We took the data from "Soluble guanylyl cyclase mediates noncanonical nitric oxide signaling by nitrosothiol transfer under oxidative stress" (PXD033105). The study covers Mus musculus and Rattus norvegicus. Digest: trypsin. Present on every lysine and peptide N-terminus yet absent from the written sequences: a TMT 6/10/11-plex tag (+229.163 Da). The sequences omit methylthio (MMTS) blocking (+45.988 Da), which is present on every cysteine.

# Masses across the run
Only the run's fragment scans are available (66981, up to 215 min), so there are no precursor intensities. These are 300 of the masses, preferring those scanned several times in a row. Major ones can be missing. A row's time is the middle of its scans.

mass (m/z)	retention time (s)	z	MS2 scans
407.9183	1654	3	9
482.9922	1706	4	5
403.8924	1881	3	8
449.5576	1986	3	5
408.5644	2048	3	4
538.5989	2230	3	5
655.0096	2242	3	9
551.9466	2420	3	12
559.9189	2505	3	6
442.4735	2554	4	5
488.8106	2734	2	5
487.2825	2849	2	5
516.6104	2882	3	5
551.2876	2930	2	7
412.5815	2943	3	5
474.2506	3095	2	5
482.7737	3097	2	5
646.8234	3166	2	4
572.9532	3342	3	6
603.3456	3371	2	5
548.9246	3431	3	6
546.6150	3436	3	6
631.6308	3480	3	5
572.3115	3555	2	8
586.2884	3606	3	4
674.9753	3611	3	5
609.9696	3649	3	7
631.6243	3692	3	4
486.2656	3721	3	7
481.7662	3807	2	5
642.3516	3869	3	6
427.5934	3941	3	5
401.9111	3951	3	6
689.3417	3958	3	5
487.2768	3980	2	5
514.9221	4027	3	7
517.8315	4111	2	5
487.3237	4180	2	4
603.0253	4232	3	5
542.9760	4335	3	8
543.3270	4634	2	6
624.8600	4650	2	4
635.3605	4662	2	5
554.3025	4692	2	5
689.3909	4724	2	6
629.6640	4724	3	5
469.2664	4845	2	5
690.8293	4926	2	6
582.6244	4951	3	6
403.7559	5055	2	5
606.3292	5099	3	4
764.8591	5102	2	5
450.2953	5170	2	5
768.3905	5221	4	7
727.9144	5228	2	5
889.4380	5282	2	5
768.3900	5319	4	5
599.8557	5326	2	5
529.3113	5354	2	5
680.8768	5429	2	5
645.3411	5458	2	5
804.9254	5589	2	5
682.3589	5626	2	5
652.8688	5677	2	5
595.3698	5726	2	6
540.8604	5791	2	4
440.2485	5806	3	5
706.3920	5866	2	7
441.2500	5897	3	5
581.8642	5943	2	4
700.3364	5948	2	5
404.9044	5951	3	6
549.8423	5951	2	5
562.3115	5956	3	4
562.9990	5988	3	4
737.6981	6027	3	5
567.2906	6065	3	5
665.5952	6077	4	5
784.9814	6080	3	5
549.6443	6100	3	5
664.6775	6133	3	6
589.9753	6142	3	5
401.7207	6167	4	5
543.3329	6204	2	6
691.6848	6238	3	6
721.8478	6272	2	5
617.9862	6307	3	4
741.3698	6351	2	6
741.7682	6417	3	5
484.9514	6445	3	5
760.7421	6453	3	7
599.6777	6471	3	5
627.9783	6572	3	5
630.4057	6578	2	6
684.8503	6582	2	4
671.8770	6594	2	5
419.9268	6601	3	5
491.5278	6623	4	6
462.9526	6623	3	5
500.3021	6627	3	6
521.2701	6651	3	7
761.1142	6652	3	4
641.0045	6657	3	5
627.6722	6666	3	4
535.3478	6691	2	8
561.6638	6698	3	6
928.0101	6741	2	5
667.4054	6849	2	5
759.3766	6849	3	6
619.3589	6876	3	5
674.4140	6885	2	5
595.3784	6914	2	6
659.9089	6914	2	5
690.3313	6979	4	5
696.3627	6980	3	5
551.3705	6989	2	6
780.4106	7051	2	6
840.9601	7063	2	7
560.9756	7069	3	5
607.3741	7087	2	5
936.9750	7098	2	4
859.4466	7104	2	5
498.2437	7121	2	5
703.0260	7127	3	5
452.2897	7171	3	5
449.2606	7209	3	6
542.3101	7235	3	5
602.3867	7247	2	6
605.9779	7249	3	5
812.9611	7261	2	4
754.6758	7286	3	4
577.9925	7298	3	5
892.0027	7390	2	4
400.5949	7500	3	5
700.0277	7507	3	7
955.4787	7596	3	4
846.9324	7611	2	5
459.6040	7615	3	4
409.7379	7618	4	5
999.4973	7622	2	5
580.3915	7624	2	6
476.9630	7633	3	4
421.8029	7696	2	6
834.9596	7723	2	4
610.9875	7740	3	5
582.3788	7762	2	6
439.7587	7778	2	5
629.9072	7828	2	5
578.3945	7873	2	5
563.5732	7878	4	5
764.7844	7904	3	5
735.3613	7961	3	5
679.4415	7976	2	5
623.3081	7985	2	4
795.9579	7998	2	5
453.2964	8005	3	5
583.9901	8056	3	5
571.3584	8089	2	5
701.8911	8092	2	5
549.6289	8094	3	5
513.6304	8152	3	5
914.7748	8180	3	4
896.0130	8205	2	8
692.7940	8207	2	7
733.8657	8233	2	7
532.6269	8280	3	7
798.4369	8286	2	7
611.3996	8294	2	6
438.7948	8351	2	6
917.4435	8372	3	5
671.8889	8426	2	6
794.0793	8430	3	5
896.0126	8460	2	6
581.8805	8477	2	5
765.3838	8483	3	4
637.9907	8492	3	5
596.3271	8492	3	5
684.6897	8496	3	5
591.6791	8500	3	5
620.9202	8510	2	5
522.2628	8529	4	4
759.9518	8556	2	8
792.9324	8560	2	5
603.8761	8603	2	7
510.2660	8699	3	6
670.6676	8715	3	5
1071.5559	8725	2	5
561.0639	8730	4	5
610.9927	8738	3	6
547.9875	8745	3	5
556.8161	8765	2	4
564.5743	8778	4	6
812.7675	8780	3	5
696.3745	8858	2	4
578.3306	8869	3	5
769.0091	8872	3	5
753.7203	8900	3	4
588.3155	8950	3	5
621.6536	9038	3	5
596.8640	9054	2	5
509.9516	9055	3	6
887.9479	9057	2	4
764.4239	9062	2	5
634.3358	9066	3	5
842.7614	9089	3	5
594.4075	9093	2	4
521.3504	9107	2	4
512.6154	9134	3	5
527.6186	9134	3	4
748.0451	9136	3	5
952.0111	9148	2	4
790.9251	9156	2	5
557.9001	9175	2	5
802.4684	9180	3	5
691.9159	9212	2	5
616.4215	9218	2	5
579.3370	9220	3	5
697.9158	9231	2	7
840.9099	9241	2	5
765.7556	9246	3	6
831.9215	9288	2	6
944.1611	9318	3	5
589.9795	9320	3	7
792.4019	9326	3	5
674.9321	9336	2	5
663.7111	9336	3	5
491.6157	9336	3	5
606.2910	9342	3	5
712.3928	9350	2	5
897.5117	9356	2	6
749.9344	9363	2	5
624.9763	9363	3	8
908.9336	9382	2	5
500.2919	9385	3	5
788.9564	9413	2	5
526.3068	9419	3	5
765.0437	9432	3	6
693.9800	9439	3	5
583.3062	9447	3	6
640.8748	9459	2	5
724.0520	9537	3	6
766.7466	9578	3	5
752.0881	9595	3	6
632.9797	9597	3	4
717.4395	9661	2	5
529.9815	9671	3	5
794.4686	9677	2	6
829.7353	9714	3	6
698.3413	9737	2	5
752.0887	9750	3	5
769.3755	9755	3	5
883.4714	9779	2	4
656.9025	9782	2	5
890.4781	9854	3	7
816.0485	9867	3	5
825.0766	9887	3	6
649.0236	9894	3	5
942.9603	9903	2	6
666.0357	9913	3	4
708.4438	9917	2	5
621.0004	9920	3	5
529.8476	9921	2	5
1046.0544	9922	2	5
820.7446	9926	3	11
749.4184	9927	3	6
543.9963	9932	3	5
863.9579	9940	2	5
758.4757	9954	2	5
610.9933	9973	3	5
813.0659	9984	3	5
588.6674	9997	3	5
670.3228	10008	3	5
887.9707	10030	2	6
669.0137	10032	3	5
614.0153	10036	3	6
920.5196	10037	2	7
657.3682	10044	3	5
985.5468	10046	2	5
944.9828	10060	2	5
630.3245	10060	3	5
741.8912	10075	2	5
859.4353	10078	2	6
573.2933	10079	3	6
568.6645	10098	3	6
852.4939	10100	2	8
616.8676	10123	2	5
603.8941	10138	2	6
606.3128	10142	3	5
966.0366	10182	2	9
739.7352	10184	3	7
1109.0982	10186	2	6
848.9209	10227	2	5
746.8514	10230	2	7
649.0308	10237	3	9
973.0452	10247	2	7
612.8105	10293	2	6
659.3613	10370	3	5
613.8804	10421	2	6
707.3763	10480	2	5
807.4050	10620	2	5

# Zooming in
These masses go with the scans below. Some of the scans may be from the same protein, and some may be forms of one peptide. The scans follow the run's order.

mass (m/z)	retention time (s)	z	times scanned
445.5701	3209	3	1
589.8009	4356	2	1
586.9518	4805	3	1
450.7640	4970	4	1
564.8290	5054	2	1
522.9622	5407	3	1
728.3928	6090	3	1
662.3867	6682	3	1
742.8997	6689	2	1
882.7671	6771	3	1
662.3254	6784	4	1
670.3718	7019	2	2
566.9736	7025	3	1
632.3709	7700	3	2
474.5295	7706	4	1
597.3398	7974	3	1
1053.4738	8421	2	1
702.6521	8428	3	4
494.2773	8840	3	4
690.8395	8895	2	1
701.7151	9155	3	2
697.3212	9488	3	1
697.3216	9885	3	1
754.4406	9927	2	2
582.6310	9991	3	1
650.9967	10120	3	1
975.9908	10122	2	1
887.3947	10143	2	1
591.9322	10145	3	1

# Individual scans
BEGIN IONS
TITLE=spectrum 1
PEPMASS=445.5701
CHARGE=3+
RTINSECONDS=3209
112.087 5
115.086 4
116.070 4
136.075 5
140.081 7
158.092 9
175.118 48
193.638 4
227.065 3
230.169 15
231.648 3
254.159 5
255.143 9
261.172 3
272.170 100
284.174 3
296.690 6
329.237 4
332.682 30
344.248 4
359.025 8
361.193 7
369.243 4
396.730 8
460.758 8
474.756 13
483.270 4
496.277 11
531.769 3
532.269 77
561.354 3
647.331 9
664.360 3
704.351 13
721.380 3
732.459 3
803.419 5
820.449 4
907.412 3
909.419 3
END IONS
Best hit: RYDGVQDPR (firm, 99%)
Protein: Membrane-associated progesterone receptor component 1 (Pgrmc1, P70580, Rattus norvegicus)
Fragment ions: imm(R-NH3) (112.09), imm(Y) (136.08), y1-NH3 (158.09), y1 (175.12), b1^2 (193.64), whole tag (230.17), y2-H2O (254.16), y2-NH3 (255.14), y2 (272.17), b3^2 (332.68), b4^2 (361.19), b6^2 (474.76), b7^2 (532.27), b3-NH3 (647.33), b3 (664.36), b4-NH3 (704.35), b4 (721.38), b5-NH3 (803.42), b5 (820.45)

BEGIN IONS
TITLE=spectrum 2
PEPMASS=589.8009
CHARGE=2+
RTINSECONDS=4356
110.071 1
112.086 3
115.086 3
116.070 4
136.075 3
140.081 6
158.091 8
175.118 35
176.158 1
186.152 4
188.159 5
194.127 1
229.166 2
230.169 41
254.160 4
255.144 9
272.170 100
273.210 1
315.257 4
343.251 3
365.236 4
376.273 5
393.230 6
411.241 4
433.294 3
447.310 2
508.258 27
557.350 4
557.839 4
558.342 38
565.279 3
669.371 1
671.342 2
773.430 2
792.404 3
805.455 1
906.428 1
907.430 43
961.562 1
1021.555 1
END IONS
Compared with scan 1, the neutral mass is about 156.10 Da lighter. The peaks in common include that scan's y1 and y2. Shifted by that mass: that scan's b3 to 508.26 (b2 here), b4 to 565.28 (b3 here).
Best hit: YDGVQDPR (firm, 99%)
Protein: Membrane-associated progesterone receptor component 1 (Pgrmc1, P70580, Rattus norvegicus)
Fragment ions: imm(R-NH3) (112.09), imm(Y) (136.08), y1-NH3 (158.09), y1 (175.12), whole tag (230.17), y2-H2O (254.16), y2-NH3 (255.14), y2 (272.17), a1 (365.24), b1 (393.23), b2 (508.26), b3 (565.28), y6 (671.34), b5 (792.40), b6 (907.43)

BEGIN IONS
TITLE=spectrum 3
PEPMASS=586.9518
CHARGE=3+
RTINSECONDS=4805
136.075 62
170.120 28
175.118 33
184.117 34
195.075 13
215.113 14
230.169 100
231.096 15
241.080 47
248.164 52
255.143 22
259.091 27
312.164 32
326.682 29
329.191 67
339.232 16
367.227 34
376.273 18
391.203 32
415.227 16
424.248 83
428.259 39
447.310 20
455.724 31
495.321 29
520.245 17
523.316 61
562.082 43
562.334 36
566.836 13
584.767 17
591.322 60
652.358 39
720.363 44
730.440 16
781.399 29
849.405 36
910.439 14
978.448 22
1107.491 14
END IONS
Best hit: HGVEEEEEYVGPR (firm, 99%)
Protein: Bystin (Bysl, Q80WL2, Rattus norvegicus)
Fragment ions: imm(Y) (136.08), y1 (175.12), b1^2 (184.12), whole tag (230.17), EE-CO internal (231.10), EE-H2O internal (241.08), y2-NH3 (255.14), EE internal (259.09), y3-NH3 (312.16), b4^2 (326.68), y3 (329.19), a1 (339.23), b1 (367.23), b5^2 (391.20), b2 (424.25), y4 (428.26), b6^2 (455.72), a3 (495.32), b7^2 (520.25), b3 (523.32), b8^2 (584.77), y5 (591.32), b4 (652.36), y6 (720.36), b5 (781.40), y7 (849.41), b6 (910.44), y8 (978.45), y9 (1107.49)

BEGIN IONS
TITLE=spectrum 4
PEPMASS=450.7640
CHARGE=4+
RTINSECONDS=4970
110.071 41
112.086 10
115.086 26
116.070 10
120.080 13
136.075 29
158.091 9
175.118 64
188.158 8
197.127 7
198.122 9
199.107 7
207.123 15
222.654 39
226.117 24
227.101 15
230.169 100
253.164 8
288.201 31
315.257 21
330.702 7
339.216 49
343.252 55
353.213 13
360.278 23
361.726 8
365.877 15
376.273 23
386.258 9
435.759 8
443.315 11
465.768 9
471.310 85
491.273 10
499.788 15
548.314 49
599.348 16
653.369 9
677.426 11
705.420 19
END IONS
Best hit: LQPHPQLSPEIRR (firm, 99%)
Protein: Bystin (Bysl, Q80WL2, Rattus norvegicus)
Fragment ions: imm(H) (110.07), imm(R-NH3) (112.09), y1-NH3 (158.09), y1 (175.12), QP-CO internal (198.12), PE-CO internal (199.11), y3^2 (222.65), QP internal (226.12), PE internal (227.10), whole tag (230.17), a1 (315.26), b1 (343.25), b4^2 (353.21), y9^3 (365.88), y7^2 (435.76), a2 (443.32), b6^2 (465.77), b2 (471.31), y8-NH3^2 (491.27), y8^2 (499.79), y9^2 (548.31), y5-NH3 (653.37), a4 (677.43), b4 (705.42)

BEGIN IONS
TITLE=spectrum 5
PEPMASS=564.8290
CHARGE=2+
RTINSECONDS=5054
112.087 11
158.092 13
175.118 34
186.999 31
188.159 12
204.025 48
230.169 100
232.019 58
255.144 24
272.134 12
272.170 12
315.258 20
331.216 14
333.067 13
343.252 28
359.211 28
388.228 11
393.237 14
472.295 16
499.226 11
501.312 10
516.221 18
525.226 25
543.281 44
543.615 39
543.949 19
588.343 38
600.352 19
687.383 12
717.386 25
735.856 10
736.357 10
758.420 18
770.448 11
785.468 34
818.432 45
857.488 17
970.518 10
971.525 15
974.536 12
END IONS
Best hit: ELQSAVPR (firm, 99%)
Protein: Bystin (Bysl, Q80WL2, Rattus norvegicus)
Fragment ions: imm(R-NH3) (112.09), y1-NH3 (158.09), y1 (175.12), whole tag (230.17), y2-NH3 (255.14), y2 (272.17), a1 (331.22), b1 (359.21), b2 (472.30), b3 (600.35), b4 (687.38), b5 (758.42), y7 (770.45), b6 (857.49)

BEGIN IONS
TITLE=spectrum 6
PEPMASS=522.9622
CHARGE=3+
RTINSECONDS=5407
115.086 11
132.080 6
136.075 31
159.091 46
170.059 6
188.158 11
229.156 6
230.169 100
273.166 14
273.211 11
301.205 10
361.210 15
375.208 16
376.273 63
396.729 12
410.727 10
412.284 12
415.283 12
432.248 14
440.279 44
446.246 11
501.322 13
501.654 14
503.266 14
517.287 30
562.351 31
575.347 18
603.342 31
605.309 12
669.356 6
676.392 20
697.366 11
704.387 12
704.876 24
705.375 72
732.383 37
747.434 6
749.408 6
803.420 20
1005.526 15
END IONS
Best hit: ARYEAANWK (firm, 99%)
Protein: Proteasome subunit alpha type-6 (Psma6, P60901, Rattus norvegicus)
Fragment ions: imm(Y) (136.08), imm(W) (159.09), b2^2 (229.16), whole tag (230.17), y2-NH3^2 (273.17), a1 (273.21), b1 (301.21), b4^2 (375.21), y1 (376.27), b5^2 (410.73), b2-NH3 (440.28), b6^2 (446.25), b7^2 (503.27), precursor-NH3^3 (517.29), y2 (562.35), b3-NH3 (603.34), y3 (676.39), b4-NH3 (732.38), y4 (747.43), b4 (749.41), b5-NH3 (803.42), b7 (1005.53)

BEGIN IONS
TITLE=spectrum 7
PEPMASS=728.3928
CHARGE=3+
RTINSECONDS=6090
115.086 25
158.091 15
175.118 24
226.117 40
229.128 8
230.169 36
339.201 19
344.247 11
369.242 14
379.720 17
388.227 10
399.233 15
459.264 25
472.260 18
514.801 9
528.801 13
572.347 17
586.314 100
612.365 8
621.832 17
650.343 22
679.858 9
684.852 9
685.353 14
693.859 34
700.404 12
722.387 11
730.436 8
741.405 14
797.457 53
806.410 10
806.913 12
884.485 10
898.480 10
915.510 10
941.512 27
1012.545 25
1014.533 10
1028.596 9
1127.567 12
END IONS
Best hit: RVGSEAGGLDAGSPQLAAAAR (firm, 99%)
Protein: Peptide chain release factor 1-like, mitochondrial (Mtrf1l, Q4V7E5, Rattus norvegicus)
Fragment ions: y1-NH3 (158.09), y1 (175.12), PQ internal (226.12), y2-NH3 (229.13), whole tag (230.17), PQL internal (339.20), b5^2 (379.72), y4 (388.23), y8^2 (399.23), y5 (459.26), b8^2 (472.26), b9^2 (528.80), y6 (572.35), b10^2 (586.31), b4-NH3 (612.37), b11^2 (621.83), b12^2 (650.34), b13-H2O^2 (684.85), b13-NH3^2 (685.35), b13^2 (693.86), y7 (700.40), precursor-H2O^3 (722.39), b5-NH3 (741.41), y8 (797.46), b15^2 (806.41), b15^2 iso1 (806.91), y9 (884.49), b17^2 (898.48), y10 (941.51), y11 (1012.55), y12 (1127.57)

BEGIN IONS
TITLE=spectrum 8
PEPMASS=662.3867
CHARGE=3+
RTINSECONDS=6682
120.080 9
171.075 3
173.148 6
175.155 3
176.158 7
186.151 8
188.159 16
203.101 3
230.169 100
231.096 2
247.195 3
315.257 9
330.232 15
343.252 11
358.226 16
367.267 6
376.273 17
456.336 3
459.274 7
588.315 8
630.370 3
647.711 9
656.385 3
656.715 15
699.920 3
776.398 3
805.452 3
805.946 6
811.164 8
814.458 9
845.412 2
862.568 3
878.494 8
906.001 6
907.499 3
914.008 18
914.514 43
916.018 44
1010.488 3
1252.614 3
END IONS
Best hit: QTESTSFLEKK (firm, 99%)
Protein: Proteasome subunit alpha type-6 (Psma6, P60901, Rattus norvegicus)
Fragment ions: imm(F) (120.08), whole tag (230.17), a1 (330.23), b1 (358.23), y2^2 (367.27), y1 (376.27), b2 (459.27), b3 (588.32), precursor-H2O^3 (656.39), precursor-NH3^3 (656.72), b5 (776.40), y10-NH3^2 (805.95), y10^2 (814.46), b6-H2O (845.41), y3 (862.57), b7 (1010.49), b9 (1252.61)

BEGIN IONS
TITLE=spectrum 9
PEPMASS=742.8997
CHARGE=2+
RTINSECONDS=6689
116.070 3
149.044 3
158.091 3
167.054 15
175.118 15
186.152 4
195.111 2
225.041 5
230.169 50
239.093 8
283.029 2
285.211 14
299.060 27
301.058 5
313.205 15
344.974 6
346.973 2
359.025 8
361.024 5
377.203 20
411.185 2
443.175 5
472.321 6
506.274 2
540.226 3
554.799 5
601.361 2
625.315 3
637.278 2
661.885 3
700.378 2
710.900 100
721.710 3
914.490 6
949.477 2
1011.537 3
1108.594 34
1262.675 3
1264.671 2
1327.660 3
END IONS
Best hit: M[+15.9949]PPPSEELLAR (firm, 99%)
Protein: Peptide chain release factor 1-like, mitochondrial (Mtrf1l, Q4V7E5, Rattus norvegicus)
Fragment ions: y1-NH3 (158.09), y1 (175.12), whole tag (230.17), b1 (377.20), PPSE internal (411.19), PSEE internal (443.18), y4 (472.32), y9^2 (506.27), PPSEE internal (540.23), y10^2 (554.80), y5 (601.36), PPPSEE internal (637.28), precursor-CH4SO^2 (710.90), y8 (914.49), b7-CH4SO (949.48), y9 (1011.54), y10 (1108.59)

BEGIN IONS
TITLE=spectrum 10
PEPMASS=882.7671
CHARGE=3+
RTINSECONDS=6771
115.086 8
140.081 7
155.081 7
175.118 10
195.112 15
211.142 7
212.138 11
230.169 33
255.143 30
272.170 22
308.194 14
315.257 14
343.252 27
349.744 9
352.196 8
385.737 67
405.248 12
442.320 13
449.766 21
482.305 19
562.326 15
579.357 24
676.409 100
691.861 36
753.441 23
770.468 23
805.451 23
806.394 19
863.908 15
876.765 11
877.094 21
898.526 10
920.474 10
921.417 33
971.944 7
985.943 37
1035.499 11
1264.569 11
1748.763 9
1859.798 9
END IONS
Best hit: IVRGDQPGASGDNDDDEPPPLPR (firm, 99%)
Protein: Membrane-associated progesterone receptor component 1 (Pgrmc1, P70580, Rattus norvegicus)
Fragment ions: PG internal (155.08), y1 (175.12), PP internal (195.11), PL internal (211.14), whole tag (230.17), y2-NH3 (255.14), y2 (272.17), PPL internal (308.19), a1 (315.26), b1 (343.25), b5^2 (385.74), PPPL internal (405.25), b2 (442.32), b6^2 (449.77), y4 (482.31), b9^2 (562.33), y5 (579.36), y6 (676.41), b12^2 (691.86), b5-NH3 (753.44), b5 (770.47), y7 (805.45), b14^2 (806.39), b15^2 (863.91), precursor-H2O^3 (876.77), precursor-NH3^3 (877.09), b6 (898.53), y8 (920.47), b16^2 (921.42), b17^2 (985.94), y9 (1035.50), y11 (1264.57), y17 (1748.76), y18-NH3 (1859.80)

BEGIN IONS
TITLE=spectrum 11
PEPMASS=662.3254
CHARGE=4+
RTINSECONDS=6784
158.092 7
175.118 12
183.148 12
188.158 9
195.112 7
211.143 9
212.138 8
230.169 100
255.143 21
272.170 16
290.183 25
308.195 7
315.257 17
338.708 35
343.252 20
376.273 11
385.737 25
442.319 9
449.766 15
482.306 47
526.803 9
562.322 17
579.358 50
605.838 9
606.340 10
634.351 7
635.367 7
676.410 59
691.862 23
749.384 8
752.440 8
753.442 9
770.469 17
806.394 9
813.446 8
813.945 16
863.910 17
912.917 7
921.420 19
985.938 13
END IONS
The same neutral mass as scan 10, at another charge and at about the same time. The peaks in common include that scan's b15^2, b16^2, b17^2, y1, y2, y4, y5 and y6.
Best hit: IVRGDQPGASGDNDDDEPPPLPR (firm, 99%)
Protein: Membrane-associated progesterone receptor component 1 (Pgrmc1, P70580, Rattus norvegicus)
Fragment ions: y1-NH3 (158.09), y1 (175.12), PL-CO internal (183.15), PP internal (195.11), PL internal (211.14), whole tag (230.17), y2-NH3 (255.14), y2 (272.17), y5^2 (290.18), PPL internal (308.20), a1 (315.26), y6^2 (338.71), b1 (343.25), b5^2 (385.74), b2 (442.32), b6^2 (449.77), y4 (482.31), b8^2 (526.80), b9^2 (562.32), y5 (579.36), b10^2 (605.84), b10^2 iso1 (606.34), b11^2 (634.35), y6 (676.41), b12^2 (691.86), b5-NH3 (753.44), b5 (770.47), b14^2 (806.39), b15^2 (863.91), b16^2 (921.42), b17^2 (985.94)

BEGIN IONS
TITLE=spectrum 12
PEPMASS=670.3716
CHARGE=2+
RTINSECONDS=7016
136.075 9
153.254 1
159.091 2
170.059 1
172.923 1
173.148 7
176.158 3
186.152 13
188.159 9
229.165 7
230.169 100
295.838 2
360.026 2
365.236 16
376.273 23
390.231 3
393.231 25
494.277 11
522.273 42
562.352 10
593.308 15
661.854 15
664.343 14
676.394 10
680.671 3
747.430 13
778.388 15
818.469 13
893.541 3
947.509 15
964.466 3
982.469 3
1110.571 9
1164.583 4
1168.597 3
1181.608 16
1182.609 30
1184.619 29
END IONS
Against scan 6, this peptide measures about 227.14 Da lighter. Recurring here: that scan's y1, y2, y3 and y4. Moved by the same mass: that scan's b4 to 522.27 (b2 here), b7 to 778.39 (b5 here).
Best hit: YEAANWK (firm, 99%)
Protein: Proteasome subunit alpha type-6 (Psma6, P60901, Rattus norvegicus)
Fragment ions: imm(Y) (136.08), imm(W) (159.09), whole tag (230.17), a1 (365.24), y1 (376.27), b1 (393.23), a2 (494.28), b2 (522.27), y2 (562.35), b3 (593.31), precursor-NH3^2 (661.85), b4 (664.34), y3 (676.39), y4 (747.43), b5 (778.39), y5 (818.47), y6 (947.51), b6 (964.47)

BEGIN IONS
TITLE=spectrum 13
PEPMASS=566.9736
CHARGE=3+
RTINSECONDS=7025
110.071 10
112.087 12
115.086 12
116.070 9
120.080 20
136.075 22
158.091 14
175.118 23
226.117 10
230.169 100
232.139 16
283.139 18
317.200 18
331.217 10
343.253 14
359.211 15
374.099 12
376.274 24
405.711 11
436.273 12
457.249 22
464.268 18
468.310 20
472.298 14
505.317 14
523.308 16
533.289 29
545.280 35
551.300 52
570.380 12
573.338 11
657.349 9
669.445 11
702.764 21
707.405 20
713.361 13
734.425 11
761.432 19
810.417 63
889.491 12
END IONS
Best hit: SFSPLQPGQAPQGR (firm, 99%)
Protein: Autophagy-related protein 9A (Atg9a, Q5FWU3, Rattus norvegicus)
Fragment ions: imm(R-NH3) (112.09), imm(F) (120.08), y1-NH3 (158.09), y1 (175.12), QP internal (226.12), whole tag (230.17), y2 (232.14), QPG internal (283.14), b1 (317.20), y8^2 (405.71), a2 (436.27), y4 (457.25), b2 (464.27), a3 (523.31), b3-H2O (533.29), b3 (551.30), y7 (713.36), b5 (761.43), y8 (810.42), b6 (889.49)

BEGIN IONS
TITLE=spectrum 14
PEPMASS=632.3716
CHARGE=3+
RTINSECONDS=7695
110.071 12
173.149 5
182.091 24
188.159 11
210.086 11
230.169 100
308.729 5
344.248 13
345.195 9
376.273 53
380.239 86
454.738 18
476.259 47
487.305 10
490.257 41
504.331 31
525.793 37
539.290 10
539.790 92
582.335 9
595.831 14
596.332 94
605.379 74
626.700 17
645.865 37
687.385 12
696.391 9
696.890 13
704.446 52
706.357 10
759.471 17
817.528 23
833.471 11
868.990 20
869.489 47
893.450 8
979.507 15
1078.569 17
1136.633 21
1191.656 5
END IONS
Best hit: GKDCAVIVTQK (firm, 99%)
Protein: Proteasome subunit alpha type-6 (Psma6, P60901, Rattus norvegicus)
Fragment ions: whole tag (230.17), y1 (376.27), b3^2 (380.24), b4^2 (454.74), y2-NH3 (487.31), b5^2 (490.26), y2 (504.33), b6^2 (539.79), b7^2 (596.33), y3 (605.38), precursor-NH3^3 (626.70), b8^2 (645.87), b9-H2O^2 (687.39), b9^2 (696.39), b9^2 iso1 (696.89), y4 (704.45), b3 (759.47), y5 (817.53), b5 (979.51), b6 (1078.57), y8 (1136.63), b7 (1191.66)

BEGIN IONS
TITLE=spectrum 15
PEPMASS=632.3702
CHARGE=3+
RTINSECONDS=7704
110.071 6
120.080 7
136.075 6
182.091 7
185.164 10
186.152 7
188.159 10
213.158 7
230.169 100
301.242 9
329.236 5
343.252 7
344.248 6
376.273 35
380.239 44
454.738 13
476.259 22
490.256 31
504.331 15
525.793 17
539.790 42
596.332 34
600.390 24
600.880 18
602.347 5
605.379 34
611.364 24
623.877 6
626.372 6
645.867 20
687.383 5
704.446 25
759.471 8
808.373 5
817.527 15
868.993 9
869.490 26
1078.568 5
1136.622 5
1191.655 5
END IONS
Same precursor as scan 14 and at about the same time. Shared peaks include scan 14's b7^2, b8^2, y1, y2, y3, y4, y5 and y8.
Best hit: GKDCAVIVTQK (firm, 99%)
Protein: Proteasome subunit alpha type-6 (Psma6, P60901, Rattus norvegicus)
Fragment ions: VI-CO internal (185.16), VI internal (213.16), whole tag (230.17), y1 (376.27), b3^2 (380.24), b4^2 (454.74), b5^2 (490.26), y2 (504.33), b6^2 (539.79), b7^2 (596.33), y3 (605.38), precursor-H2O^3 (626.37), b8^2 (645.87), b9-H2O^2 (687.38), y4 (704.45), b3 (759.47), y5 (817.53), b6 (1078.57), y8 (1136.62), b7 (1191.66)

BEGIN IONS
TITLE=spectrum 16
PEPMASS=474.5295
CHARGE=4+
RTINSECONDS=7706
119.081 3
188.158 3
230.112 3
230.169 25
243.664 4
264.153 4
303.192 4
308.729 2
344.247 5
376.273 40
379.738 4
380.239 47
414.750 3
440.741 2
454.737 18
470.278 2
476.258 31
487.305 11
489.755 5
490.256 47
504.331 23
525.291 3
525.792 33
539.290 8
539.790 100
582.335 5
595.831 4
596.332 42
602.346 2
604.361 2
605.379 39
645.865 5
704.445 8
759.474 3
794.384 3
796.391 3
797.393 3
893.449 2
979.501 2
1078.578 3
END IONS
Same neutral mass as scan 15, at another charge and at about the same time. Recurring here: that scan's b6, b6^2, b7^2, b8^2, y1, y2, y3 and y4.
Best hit: GKDCAVIVTQK (firm, 99%)
Protein: Proteasome subunit alpha type-6 (Psma6, P60901, Rattus norvegicus)
Fragment ions: TQ internal (230.11), whole tag (230.17), y3^2 (303.19), y1 (376.27), b3^2 (380.24), b4^2 (454.74), y2-NH3 (487.31), b5^2 (490.26), y2 (504.33), b6^2 (539.79), b7^2 (596.33), y3 (605.38), b8^2 (645.87), y4 (704.45), b3 (759.47), b5 (979.50), b6 (1078.58)

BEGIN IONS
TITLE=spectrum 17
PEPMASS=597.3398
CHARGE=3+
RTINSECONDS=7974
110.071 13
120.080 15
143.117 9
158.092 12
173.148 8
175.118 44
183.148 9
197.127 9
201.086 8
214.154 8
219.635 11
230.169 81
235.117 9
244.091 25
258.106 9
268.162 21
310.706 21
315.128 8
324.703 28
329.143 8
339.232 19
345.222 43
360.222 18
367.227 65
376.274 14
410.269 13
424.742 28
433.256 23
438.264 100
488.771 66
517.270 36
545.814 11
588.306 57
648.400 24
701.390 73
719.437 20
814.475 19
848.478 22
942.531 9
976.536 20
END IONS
Best hit: HAPLAEQILAGDAVR (firm, 99%)
Protein: Bystin (Bysl, Q80WL2, Rattus norvegicus)
Fragment ions: imm(H) (110.07), y1-NH3 (158.09), y1 (175.12), AE internal (201.09), b2^2 (219.64), whole tag (230.17), AGD internal (244.09), EQ internal (258.11), b3^2 (268.16), AGDA internal (315.13), b4^2 (324.70), AEQ internal (329.14), a1 (339.23), y3 (345.22), b5^2 (360.22), b1 (367.23), a2 (410.27), b6^2 (424.74), b2 (438.26), b7^2 (488.77), y5 (517.27), y6 (588.31), b4 (648.40), y7 (701.39), b5 (719.44), y8 (814.48), b6 (848.48), y9 (942.53), b7 (976.54)

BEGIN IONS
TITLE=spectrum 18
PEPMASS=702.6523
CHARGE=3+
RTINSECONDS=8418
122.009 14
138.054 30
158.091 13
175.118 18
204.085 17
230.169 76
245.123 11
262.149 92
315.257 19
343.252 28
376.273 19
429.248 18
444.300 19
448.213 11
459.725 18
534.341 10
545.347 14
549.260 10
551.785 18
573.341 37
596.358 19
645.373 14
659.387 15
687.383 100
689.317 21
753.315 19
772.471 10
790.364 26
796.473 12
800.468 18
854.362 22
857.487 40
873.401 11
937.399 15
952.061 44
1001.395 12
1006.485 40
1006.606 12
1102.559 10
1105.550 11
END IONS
Best hit: ITENIGCVM[+15.9949]TGM[+15.9949]TADSR (firm, 99%)
Protein: Proteasome subunit alpha type-6 (Psma6, P60901, Rattus norvegicus)
Fragment ions: y1-NH3 (158.09), y1 (175.12), whole tag (230.17), y2-NH3 (245.12), y2 (262.15), a1 (315.26), b1 (343.25), b2 (444.30), y4 (448.21), a3 (545.35), y5 (549.26), b3 (573.34), a4 (659.39), b4 (687.38), y7-CH4SO (689.32), y7 (753.32), a5 (772.47), y8-CH4SO (790.36), b5 (800.47), y8 (854.36), b6 (857.49), y9-CH4SO (937.40), y9 (1001.40), b7 (1006.49), b8 (1105.55)

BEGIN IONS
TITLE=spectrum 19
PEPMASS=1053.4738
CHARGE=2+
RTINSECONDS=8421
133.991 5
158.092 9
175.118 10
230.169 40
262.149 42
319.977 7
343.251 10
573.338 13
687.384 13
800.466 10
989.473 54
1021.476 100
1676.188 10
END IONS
Same neutral mass as scan 18, in a different charge state and at about the same time. Shared peaks include that scan's b1, b3, b4, b5, y1 and y2.
Best hit: ITENIGCVM[+15.9949]TGM[+15.9949]TADSR (good, 90%)
Protein: Proteasome subunit alpha type-6 (Psma6, P60901, Rattus norvegicus)
Fragment ions: y1-NH3 (158.09), y1 (175.12), whole tag (230.17), y2 (262.15), b1 (343.25), b3 (573.34), b4 (687.38), b5 (800.47), precursor-CH4SO^2 (1021.48)

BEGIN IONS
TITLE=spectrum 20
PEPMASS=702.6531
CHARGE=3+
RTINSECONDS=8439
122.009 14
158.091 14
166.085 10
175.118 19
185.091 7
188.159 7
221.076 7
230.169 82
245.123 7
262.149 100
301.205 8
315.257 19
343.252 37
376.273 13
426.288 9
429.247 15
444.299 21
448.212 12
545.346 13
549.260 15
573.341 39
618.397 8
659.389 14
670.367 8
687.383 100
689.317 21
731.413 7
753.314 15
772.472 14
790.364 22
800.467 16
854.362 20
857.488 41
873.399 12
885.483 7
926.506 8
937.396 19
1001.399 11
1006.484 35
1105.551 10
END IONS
The same precursor as scan 18 and at about the same time. Recurring here: scan 18's b8, y1, y2, y4, y5, y7, y8 and y9.
Best hit: ITENIGCVM[+15.9949]TGM[+15.9949]TADSR (firm, 99%)
Protein: Proteasome subunit alpha type-6 (Psma6, P60901, Rattus norvegicus)
Fragment ions: y1-NH3 (158.09), y1 (175.12), whole tag (230.17), y2-NH3 (245.12), y2 (262.15), a1 (315.26), b1 (343.25), b2-H2O (426.29), b2 (444.30), y4 (448.21), a3 (545.35), y5 (549.26), b3 (573.34), a4 (659.39), b4 (687.38), y7-CH4SO (689.32), y7 (753.31), a5 (772.47), y8-CH4SO (790.36), b5 (800.47), y8 (854.36), b6 (857.49), y9-CH4SO (937.40), y9 (1001.40), b7 (1006.48), b8 (1105.55)

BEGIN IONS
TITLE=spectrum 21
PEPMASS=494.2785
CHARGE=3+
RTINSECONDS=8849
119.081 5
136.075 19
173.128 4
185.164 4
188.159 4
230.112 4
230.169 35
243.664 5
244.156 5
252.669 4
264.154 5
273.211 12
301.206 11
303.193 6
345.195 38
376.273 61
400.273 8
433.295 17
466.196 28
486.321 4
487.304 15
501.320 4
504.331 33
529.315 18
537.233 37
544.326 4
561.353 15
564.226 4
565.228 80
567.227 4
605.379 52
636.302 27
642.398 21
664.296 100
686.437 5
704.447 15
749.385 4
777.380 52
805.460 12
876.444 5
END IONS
Compared with scan 15, the neutral mass is about 414.28 Da lighter. The peaks in common include that scan's y1, y2, y3 and y4. Moved by the same mass: scan 15's b3 to 345.20 (b1 here), b6 to 664.30 (b4 here), b7 to 777.38 (b5 here).
Best hit: DCAVIVTQK (firm, 99%)
Protein: Proteasome subunit alpha type-6 (Psma6, P60901, Rattus norvegicus)
Fragment ions: TQ internal (230.11), whole tag (230.17), y2-NH3^2 (244.16), y2^2 (252.67), y3^2 (303.19), b1 (345.20), y1 (376.27), a2 (466.20), y2-H2O (486.32), y2-NH3 (487.30), y2 (504.33), a3 (537.23), b3 (565.23), y3 (605.38), a4 (636.30), b4 (664.30), y4-H2O (686.44), y4 (704.45), a5 (749.39), b5 (777.38), b6 (876.44)

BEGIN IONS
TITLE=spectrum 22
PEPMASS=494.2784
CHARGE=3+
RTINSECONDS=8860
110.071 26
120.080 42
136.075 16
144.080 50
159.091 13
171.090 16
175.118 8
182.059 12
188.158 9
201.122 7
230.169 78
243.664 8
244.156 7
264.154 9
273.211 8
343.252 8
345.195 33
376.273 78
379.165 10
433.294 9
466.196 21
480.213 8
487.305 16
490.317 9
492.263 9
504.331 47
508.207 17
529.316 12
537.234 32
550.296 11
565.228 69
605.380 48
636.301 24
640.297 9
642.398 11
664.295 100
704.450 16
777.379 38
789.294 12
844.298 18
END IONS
Same precursor as scan 21 and at about the same time. The peaks in common include that scan's b1, b3, b4, b5, y1, y2, y3 and y4.
Best hit: DCAVIVTQK (firm, 99%)
Protein: Proteasome subunit alpha type-6 (Psma6, P60901, Rattus norvegicus)
Fragment ions: VT internal (201.12), whole tag (230.17), y2-NH3^2 (244.16), b1 (345.20), y1 (376.27), a2 (466.20), y2-NH3 (487.31), y2 (504.33), a3 (537.23), b3 (565.23), y3 (605.38), a4 (636.30), b4 (664.30), y4 (704.45), b5 (777.38)

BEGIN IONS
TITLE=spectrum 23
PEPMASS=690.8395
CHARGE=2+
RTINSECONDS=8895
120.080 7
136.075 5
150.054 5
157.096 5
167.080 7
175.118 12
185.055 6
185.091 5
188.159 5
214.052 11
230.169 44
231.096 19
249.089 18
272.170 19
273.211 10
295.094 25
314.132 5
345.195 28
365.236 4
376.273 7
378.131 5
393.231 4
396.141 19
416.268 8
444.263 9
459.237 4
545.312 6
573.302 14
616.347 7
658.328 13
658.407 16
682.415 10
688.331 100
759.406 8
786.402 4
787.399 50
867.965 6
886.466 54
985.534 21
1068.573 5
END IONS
Best hit: DVEDVVVTM[+15.9949]E (firm, 99%)
Protein: Bystin (Bysl, Q80WL2, Rattus norvegicus)
Fragment ions: whole tag (230.17), y2-CH4SO (231.10), TM[+15.9949] internal (249.09), y2 (295.09), b1 (345.20), y3-H2O (378.13), y3 (396.14), a2 (416.27), b2 (444.26), a3 (545.31), b3 (573.30), b4 (688.33), a5 (759.41), b5 (787.40), b6 (886.47), b7 (985.53), b8-H2O (1068.57)

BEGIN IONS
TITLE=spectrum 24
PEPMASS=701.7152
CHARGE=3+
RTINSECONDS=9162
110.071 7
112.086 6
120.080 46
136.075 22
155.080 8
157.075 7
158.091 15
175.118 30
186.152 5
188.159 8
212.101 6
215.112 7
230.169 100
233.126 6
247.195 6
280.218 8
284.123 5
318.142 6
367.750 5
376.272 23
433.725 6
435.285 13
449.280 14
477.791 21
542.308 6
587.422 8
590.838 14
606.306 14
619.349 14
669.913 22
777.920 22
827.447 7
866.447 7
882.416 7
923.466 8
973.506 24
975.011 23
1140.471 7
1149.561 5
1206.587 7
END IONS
Best hit: KFYGPEGPYGVFAGR (firm, 99%)
Protein: Membrane-associated progesterone receptor component 1 (Pgrmc1, P70580, Rattus norvegicus)
Fragment ions: imm(R-NH3) (112.09), imm(F) (120.08), imm(Y) (136.08), GP internal (155.08), y1-NH3 (158.09), y1 (175.12), y2-NH3 (215.11), whole tag (230.17), GPE internal (284.12), YGP internal (318.14), b2^2 (367.75), y8^2 (433.73), b3^2 (449.28), b4^2 (477.79), b1 (587.42), b6^2 (590.84), b7^2 (619.35), b10^2 (777.92), b11^2 (827.45), y8 (866.45), y9 (923.47), y11 (1149.56), y12 (1206.59)

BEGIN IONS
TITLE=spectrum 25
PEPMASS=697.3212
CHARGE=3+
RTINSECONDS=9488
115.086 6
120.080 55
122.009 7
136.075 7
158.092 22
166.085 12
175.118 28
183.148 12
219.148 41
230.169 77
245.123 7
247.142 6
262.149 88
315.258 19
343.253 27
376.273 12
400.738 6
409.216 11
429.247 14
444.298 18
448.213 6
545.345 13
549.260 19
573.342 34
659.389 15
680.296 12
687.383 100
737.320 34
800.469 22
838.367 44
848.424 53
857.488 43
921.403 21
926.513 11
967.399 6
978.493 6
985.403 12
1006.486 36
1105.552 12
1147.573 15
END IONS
Relative to scan 19, this peptide measures about 15.99 Da lighter. Recurring here: scan 19's b1, b3, b4, b5, y1 and y2.
Best hit: ITENIGCVM[+15.9949]TGMTADSR (firm, 99%)
Protein: Proteasome subunit alpha type-6 (Psma6, P60901, Rattus norvegicus)
Fragment ions: y1-NH3 (158.09), y1 (175.12), whole tag (230.17), y2-NH3 (245.12), y2 (262.15), a1 (315.26), b1 (343.25), b2 (444.30), y4 (448.21), a3 (545.35), y5 (549.26), b3 (573.34), a4 (659.39), y6 (680.30), b4 (687.38), y7 (737.32), b5 (800.47), y8 (838.37), b6 (857.49), y9-CH4SO (921.40), y9-H2O (967.40), a7 (978.49), y9 (985.40), b7 (1006.49), b8 (1105.55)

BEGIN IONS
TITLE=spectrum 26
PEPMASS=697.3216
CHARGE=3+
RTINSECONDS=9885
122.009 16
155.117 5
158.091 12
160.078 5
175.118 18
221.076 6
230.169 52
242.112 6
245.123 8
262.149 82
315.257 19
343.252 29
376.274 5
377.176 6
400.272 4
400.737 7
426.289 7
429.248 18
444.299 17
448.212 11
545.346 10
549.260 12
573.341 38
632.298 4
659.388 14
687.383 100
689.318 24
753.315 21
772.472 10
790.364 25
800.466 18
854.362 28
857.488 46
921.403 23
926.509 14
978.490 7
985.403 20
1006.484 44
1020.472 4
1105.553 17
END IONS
Same precursor as scan 25, but 7 min later. A modification may sit on another residue here, which would move the fragments between the two sites. The peaks in common include scan 25's b6, b7, b8, y1, y2, y4, y5 and y9.
Best hit: ITENIGCVMTGM[+15.9949]TADSR (firm, 99%)
Protein: Proteasome subunit alpha type-6 (Psma6, P60901, Rattus norvegicus)
Fragment ions: y1-NH3 (158.09), y1 (175.12), whole tag (230.17), y2-NH3 (245.12), y2 (262.15), a1 (315.26), b1 (343.25), y3 (377.18), b2-H2O (426.29), b2 (444.30), y4 (448.21), a3 (545.35), y5 (549.26), b3 (573.34), y6-CH4SO (632.30), a4 (659.39), b4 (687.38), y7-CH4SO (689.32), y7 (753.32), a5 (772.47), y8-CH4SO (790.36), b5 (800.47), y8 (854.36), b6 (857.49), y9-CH4SO (921.40), a7 (978.49), y9 (985.40), b7 (1006.48), y10-CH4SO (1020.47), b8 (1105.55)

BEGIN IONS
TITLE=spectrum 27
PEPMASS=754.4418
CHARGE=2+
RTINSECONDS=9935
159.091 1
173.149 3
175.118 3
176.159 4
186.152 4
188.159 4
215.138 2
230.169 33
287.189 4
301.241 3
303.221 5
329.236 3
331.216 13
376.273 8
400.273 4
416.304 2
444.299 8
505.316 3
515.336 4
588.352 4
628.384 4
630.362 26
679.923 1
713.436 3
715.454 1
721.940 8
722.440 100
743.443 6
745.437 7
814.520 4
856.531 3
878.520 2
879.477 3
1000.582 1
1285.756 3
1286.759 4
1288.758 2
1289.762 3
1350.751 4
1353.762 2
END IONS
Best hit: TLADIIM[+15.9949]EK (firm, 99%)
Protein: Bystin (Bysl, Q80WL2, Rattus norvegicus)
Fragment ions: whole tag (230.17), a1 (303.22), b1 (331.22), y1 (376.27), a2 (416.30), b2 (444.30), y2 (505.32), b3 (515.34), y3-CH4SO (588.35), b4 (630.36), a5 (715.45), precursor-CH4SO^2 (722.44), b5 (743.44), precursor-H2O^2 (745.44), y5-CH4SO (814.52), b6 (856.53), y5 (878.52), y7-CH4SO (1000.58)

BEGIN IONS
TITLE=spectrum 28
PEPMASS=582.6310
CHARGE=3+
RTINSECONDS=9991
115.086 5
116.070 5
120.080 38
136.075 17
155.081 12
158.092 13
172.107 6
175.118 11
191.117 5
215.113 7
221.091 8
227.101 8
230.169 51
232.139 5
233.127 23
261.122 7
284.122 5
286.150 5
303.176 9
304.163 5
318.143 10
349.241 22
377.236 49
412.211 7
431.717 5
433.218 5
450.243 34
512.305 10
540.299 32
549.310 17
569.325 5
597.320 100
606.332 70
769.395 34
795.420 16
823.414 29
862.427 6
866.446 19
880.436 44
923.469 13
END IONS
Relative to scan 24, the neutral mass is about 357.25 Da lighter. Shared peaks include scan 24's y1, y8 and y9.
Best hit: FYGPEGPYGVFAGR (firm, 99%)
Protein: Membrane-associated progesterone receptor component 1 (Pgrmc1, P70580, Rattus norvegicus)
Fragment ions: imm(F) (120.08), imm(Y) (136.08), GP internal (155.08), y1-NH3 (158.09), y1 (175.12), y2-NH3 (215.11), YG internal (221.09), PE internal (227.10), whole tag (230.17), y2 (232.14), PY-CO internal (233.13), PY internal (261.12), GPE internal (284.12), y3-NH3 (286.15), y3 (303.18), GVF internal (304.16), YGP internal (318.14), a1 (349.24), b1 (377.24), y4-NH3 (433.22), y4 (450.24), a2 (512.31), b2 (540.30), y5 (549.31), a3 (569.33), b3 (597.32), y6 (606.33), y7 (769.40), a5 (795.42), b5 (823.41), b6-H2O (862.43), y8 (866.45), b6 (880.44), y9 (923.47)

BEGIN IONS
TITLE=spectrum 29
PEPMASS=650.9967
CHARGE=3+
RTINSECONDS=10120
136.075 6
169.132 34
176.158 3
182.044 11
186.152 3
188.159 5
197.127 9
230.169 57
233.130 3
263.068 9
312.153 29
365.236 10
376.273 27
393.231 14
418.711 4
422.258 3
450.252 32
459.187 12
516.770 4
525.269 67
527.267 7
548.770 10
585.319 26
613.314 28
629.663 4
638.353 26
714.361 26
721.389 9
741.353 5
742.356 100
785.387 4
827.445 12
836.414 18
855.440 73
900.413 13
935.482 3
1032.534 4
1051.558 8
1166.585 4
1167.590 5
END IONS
Best hit: YGYEIPVDM[+15.9949]LCK (firm, 99%)
Protein: Proteasome subunit alpha type-6 (Psma6, P60901, Rattus norvegicus)
Fragment ions: imm(Y) (136.08), PV-CO internal (169.13), PV internal (197.13), whole tag (230.17), DM[+15.9949] internal (263.07), PVD internal (312.15), a1 (365.24), y1 (376.27), b1 (393.23), a2 (422.26), b2 (450.25), PVDM[+15.9949] internal (459.19), y7-CH4SO^2 (516.77), y2 (525.27), y7^2 (548.77), a3 (585.32), b3 (613.31), precursor-CH4SO^3 (629.66), y3 (638.35), a4 (714.36), y4-CH4SO (721.39), b4 (742.36), y4 (785.39), a5 (827.45), y5-CH4SO (836.41), b5 (855.44), y5 (900.41), y6-CH4SO (935.48), y7-CH4SO (1032.53), b7 (1051.56), b8 (1166.59), b8 iso1 (1167.59)

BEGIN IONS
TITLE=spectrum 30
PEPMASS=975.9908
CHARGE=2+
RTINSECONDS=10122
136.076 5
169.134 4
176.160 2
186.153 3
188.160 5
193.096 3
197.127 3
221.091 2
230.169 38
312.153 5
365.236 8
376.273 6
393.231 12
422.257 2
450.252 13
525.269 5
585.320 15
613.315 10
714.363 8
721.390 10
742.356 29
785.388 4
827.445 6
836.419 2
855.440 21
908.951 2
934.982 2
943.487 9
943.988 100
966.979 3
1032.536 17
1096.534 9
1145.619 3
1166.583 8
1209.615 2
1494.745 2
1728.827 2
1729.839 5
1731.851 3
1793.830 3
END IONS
Same neutral mass as scan 29, in a different charge state and at about the same time. The peaks in common include scan 29's b2, b3, b4, b5, b8, y1, y2 and y4.
Best hit: YGYEIPVDM[+15.9949]LCK (firm, 99%)
Protein: Proteasome subunit alpha type-6 (Psma6, P60901, Rattus norvegicus)
Fragment ions: imm(Y) (136.08), whole tag (230.17), PVD internal (312.15), a1 (365.24), y1 (376.27), b1 (393.23), a2 (422.26), b2 (450.25), y2 (525.27), a3 (585.32), b3 (613.32), a4 (714.36), y4-CH4SO (721.39), b4 (742.36), y4 (785.39), a5 (827.45), y5-CH4SO (836.42), b5 (855.44), precursor-CH4SO^2 (943.99), precursor-H2O^2 (966.98), y7-CH4SO (1032.54), y7 (1096.53), y8-CH4SO (1145.62), b8 (1166.58), y8 (1209.62), y11-CH4SO (1494.75)

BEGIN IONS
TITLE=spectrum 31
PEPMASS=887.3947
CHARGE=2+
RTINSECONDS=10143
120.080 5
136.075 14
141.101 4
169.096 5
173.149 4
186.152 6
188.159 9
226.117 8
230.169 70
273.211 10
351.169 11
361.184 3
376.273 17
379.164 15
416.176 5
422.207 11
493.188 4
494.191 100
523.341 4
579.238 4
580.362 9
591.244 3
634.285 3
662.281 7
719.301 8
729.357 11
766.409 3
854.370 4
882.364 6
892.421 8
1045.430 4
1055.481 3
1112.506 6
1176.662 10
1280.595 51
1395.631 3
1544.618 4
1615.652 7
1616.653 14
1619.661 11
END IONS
Best hit: CDPAGYYCGFK (firm, 99%)
Protein: Proteasome subunit alpha type-6 (Psma6, P60901, Rattus norvegicus)
Fragment ions: imm(F) (120.08), imm(Y) (136.08), PA-CO internal (141.10), PA internal (169.10), PAG internal (226.12), whole tag (230.17), a1 (351.17), y1 (376.27), b1 (379.16), b2 (494.19), y2 (523.34), y3 (580.36), b3 (591.24), a4 (634.29), b4 (662.28), b5 (719.30), y4 (729.36), a6 (854.37), b6 (882.36), y5 (892.42), b7 (1045.43), y6 (1055.48), y7 (1112.51), y9 (1280.60), y10 (1395.63)

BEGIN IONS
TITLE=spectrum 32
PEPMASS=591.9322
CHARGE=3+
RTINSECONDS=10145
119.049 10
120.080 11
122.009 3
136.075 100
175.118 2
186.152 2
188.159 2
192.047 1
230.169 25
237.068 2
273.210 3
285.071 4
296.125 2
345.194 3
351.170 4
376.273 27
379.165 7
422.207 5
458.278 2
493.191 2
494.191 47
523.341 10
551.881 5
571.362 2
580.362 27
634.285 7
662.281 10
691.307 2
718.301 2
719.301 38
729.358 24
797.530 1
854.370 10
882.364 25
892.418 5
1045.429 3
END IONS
The same neutral mass as scan 31, at another charge and at about the same time. The peaks in common include that scan's b5, b6, b7, y1, y2, y3, y4 and y5.
Best hit: CDPAGYYCGFK (firm, 99%)
Protein: Proteasome subunit alpha type-6 (Psma6, P60901, Rattus norvegicus)
Fragment ions: imm(F) (120.08), imm(Y) (136.08), whole tag (230.17), a1 (351.17), y1 (376.27), b1 (379.17), b2 (494.19), y2 (523.34), y3 (580.36), a4 (634.29), b4 (662.28), a5 (691.31), b5 (719.30), y4 (729.36), a6 (854.37), b6 (882.36), y5 (892.42), b7 (1045.43)

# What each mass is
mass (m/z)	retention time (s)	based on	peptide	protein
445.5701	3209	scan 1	RYDGVQDPR	Pgrmc1
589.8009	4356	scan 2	YDGVQDPR	Pgrmc1
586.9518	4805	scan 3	HGVEEEEEYVGPR	Bysl
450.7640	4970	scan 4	LQPHPQLSPEIRR	Bysl
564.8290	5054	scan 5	ELQSAVPR	Bysl
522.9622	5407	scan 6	ARYEAANWK	Psma6
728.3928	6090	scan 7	RVGSEAGGLDAGSPQLAAAAR	Mtrf1l
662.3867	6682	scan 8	QTESTSFLEKK	Psma6
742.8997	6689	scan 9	M[+15.9949]PPPSEELLAR	Mtrf1l
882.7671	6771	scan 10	IVRGDQPGASGDNDDDEPPPLPR	Pgrmc1
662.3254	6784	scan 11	IVRGDQPGASGDNDDDEPPPLPR	Pgrmc1
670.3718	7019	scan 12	YEAANWK	Psma6
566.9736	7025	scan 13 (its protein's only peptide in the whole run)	SFSPLQPGQAPQGR	Atg9a (rests on one peptide)
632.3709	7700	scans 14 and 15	GKDCAVIVTQK	Psma6
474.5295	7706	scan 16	GKDCAVIVTQK	Psma6
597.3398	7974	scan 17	HAPLAEQILAGDAVR	Bysl
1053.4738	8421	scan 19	ITENIGCVM[+15.9949]TGM[+15.9949]TADSR	Psma6
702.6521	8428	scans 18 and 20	ITENIGCVM[+15.9949]TGM[+15.9949]TADSR	Psma6
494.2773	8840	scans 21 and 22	DCAVIVTQK	Psma6
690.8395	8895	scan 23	DVEDVVVTM[+15.9949]E	Bysl
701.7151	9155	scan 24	KFYGPEGPYGVFAGR	Pgrmc1
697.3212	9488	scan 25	ITENIGCVM[+15.9949]TGMTADSR	Psma6
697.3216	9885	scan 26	ITENIGCVMTGM[+15.9949]TADSR	Psma6
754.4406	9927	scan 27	TLADIIM[+15.9949]EK	Bysl
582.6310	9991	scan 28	FYGPEGPYGVFAGR	Pgrmc1
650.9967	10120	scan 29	YGYEIPVDM[+15.9949]LCK	Psma6
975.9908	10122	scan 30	YGYEIPVDM[+15.9949]LCK	Psma6
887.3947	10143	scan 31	CDPAGYYCGFK	Psma6
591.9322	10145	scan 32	CDPAGYYCGFK	Psma6

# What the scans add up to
- Scans 1, 2, 10, 11, 24 and 28: 5 peptides of Membrane-associated progesterone receptor component 1 (Pgrmc1, P70580, Rattus norvegicus). These scans cover residues 45-67, 80-88 and 105-119 of its 195 residues.
- Scans 3, 4, 5, 17, 23 and 27: 6 peptides of Bystin (Bysl, Q80WL2, Rattus norvegicus). These scans cover residues 16-30, 40-52, 145-153 and 406-436 of its 436 residues.
- Scans 6, 8, 12, 14, 15, 16, 18, 19, 20, 21, 22, 25, 26, 29, 30, 31 and 32: 8 peptides of Proteasome subunit alpha type-6 (Psma6, P60901, Rattus norvegicus). These scans cover residues 44-54, 72-88, 94-102, 105-116, 154-164 and 172-182 of its 246 residues.
- Scans 7 and 9: 2 peptides of Peptide chain release factor 1-like, mitochondrial (Mtrf1l, Q4V7E5, Rattus norvegicus). These scans cover residues 21-31 and 42-62 of its 373 residues.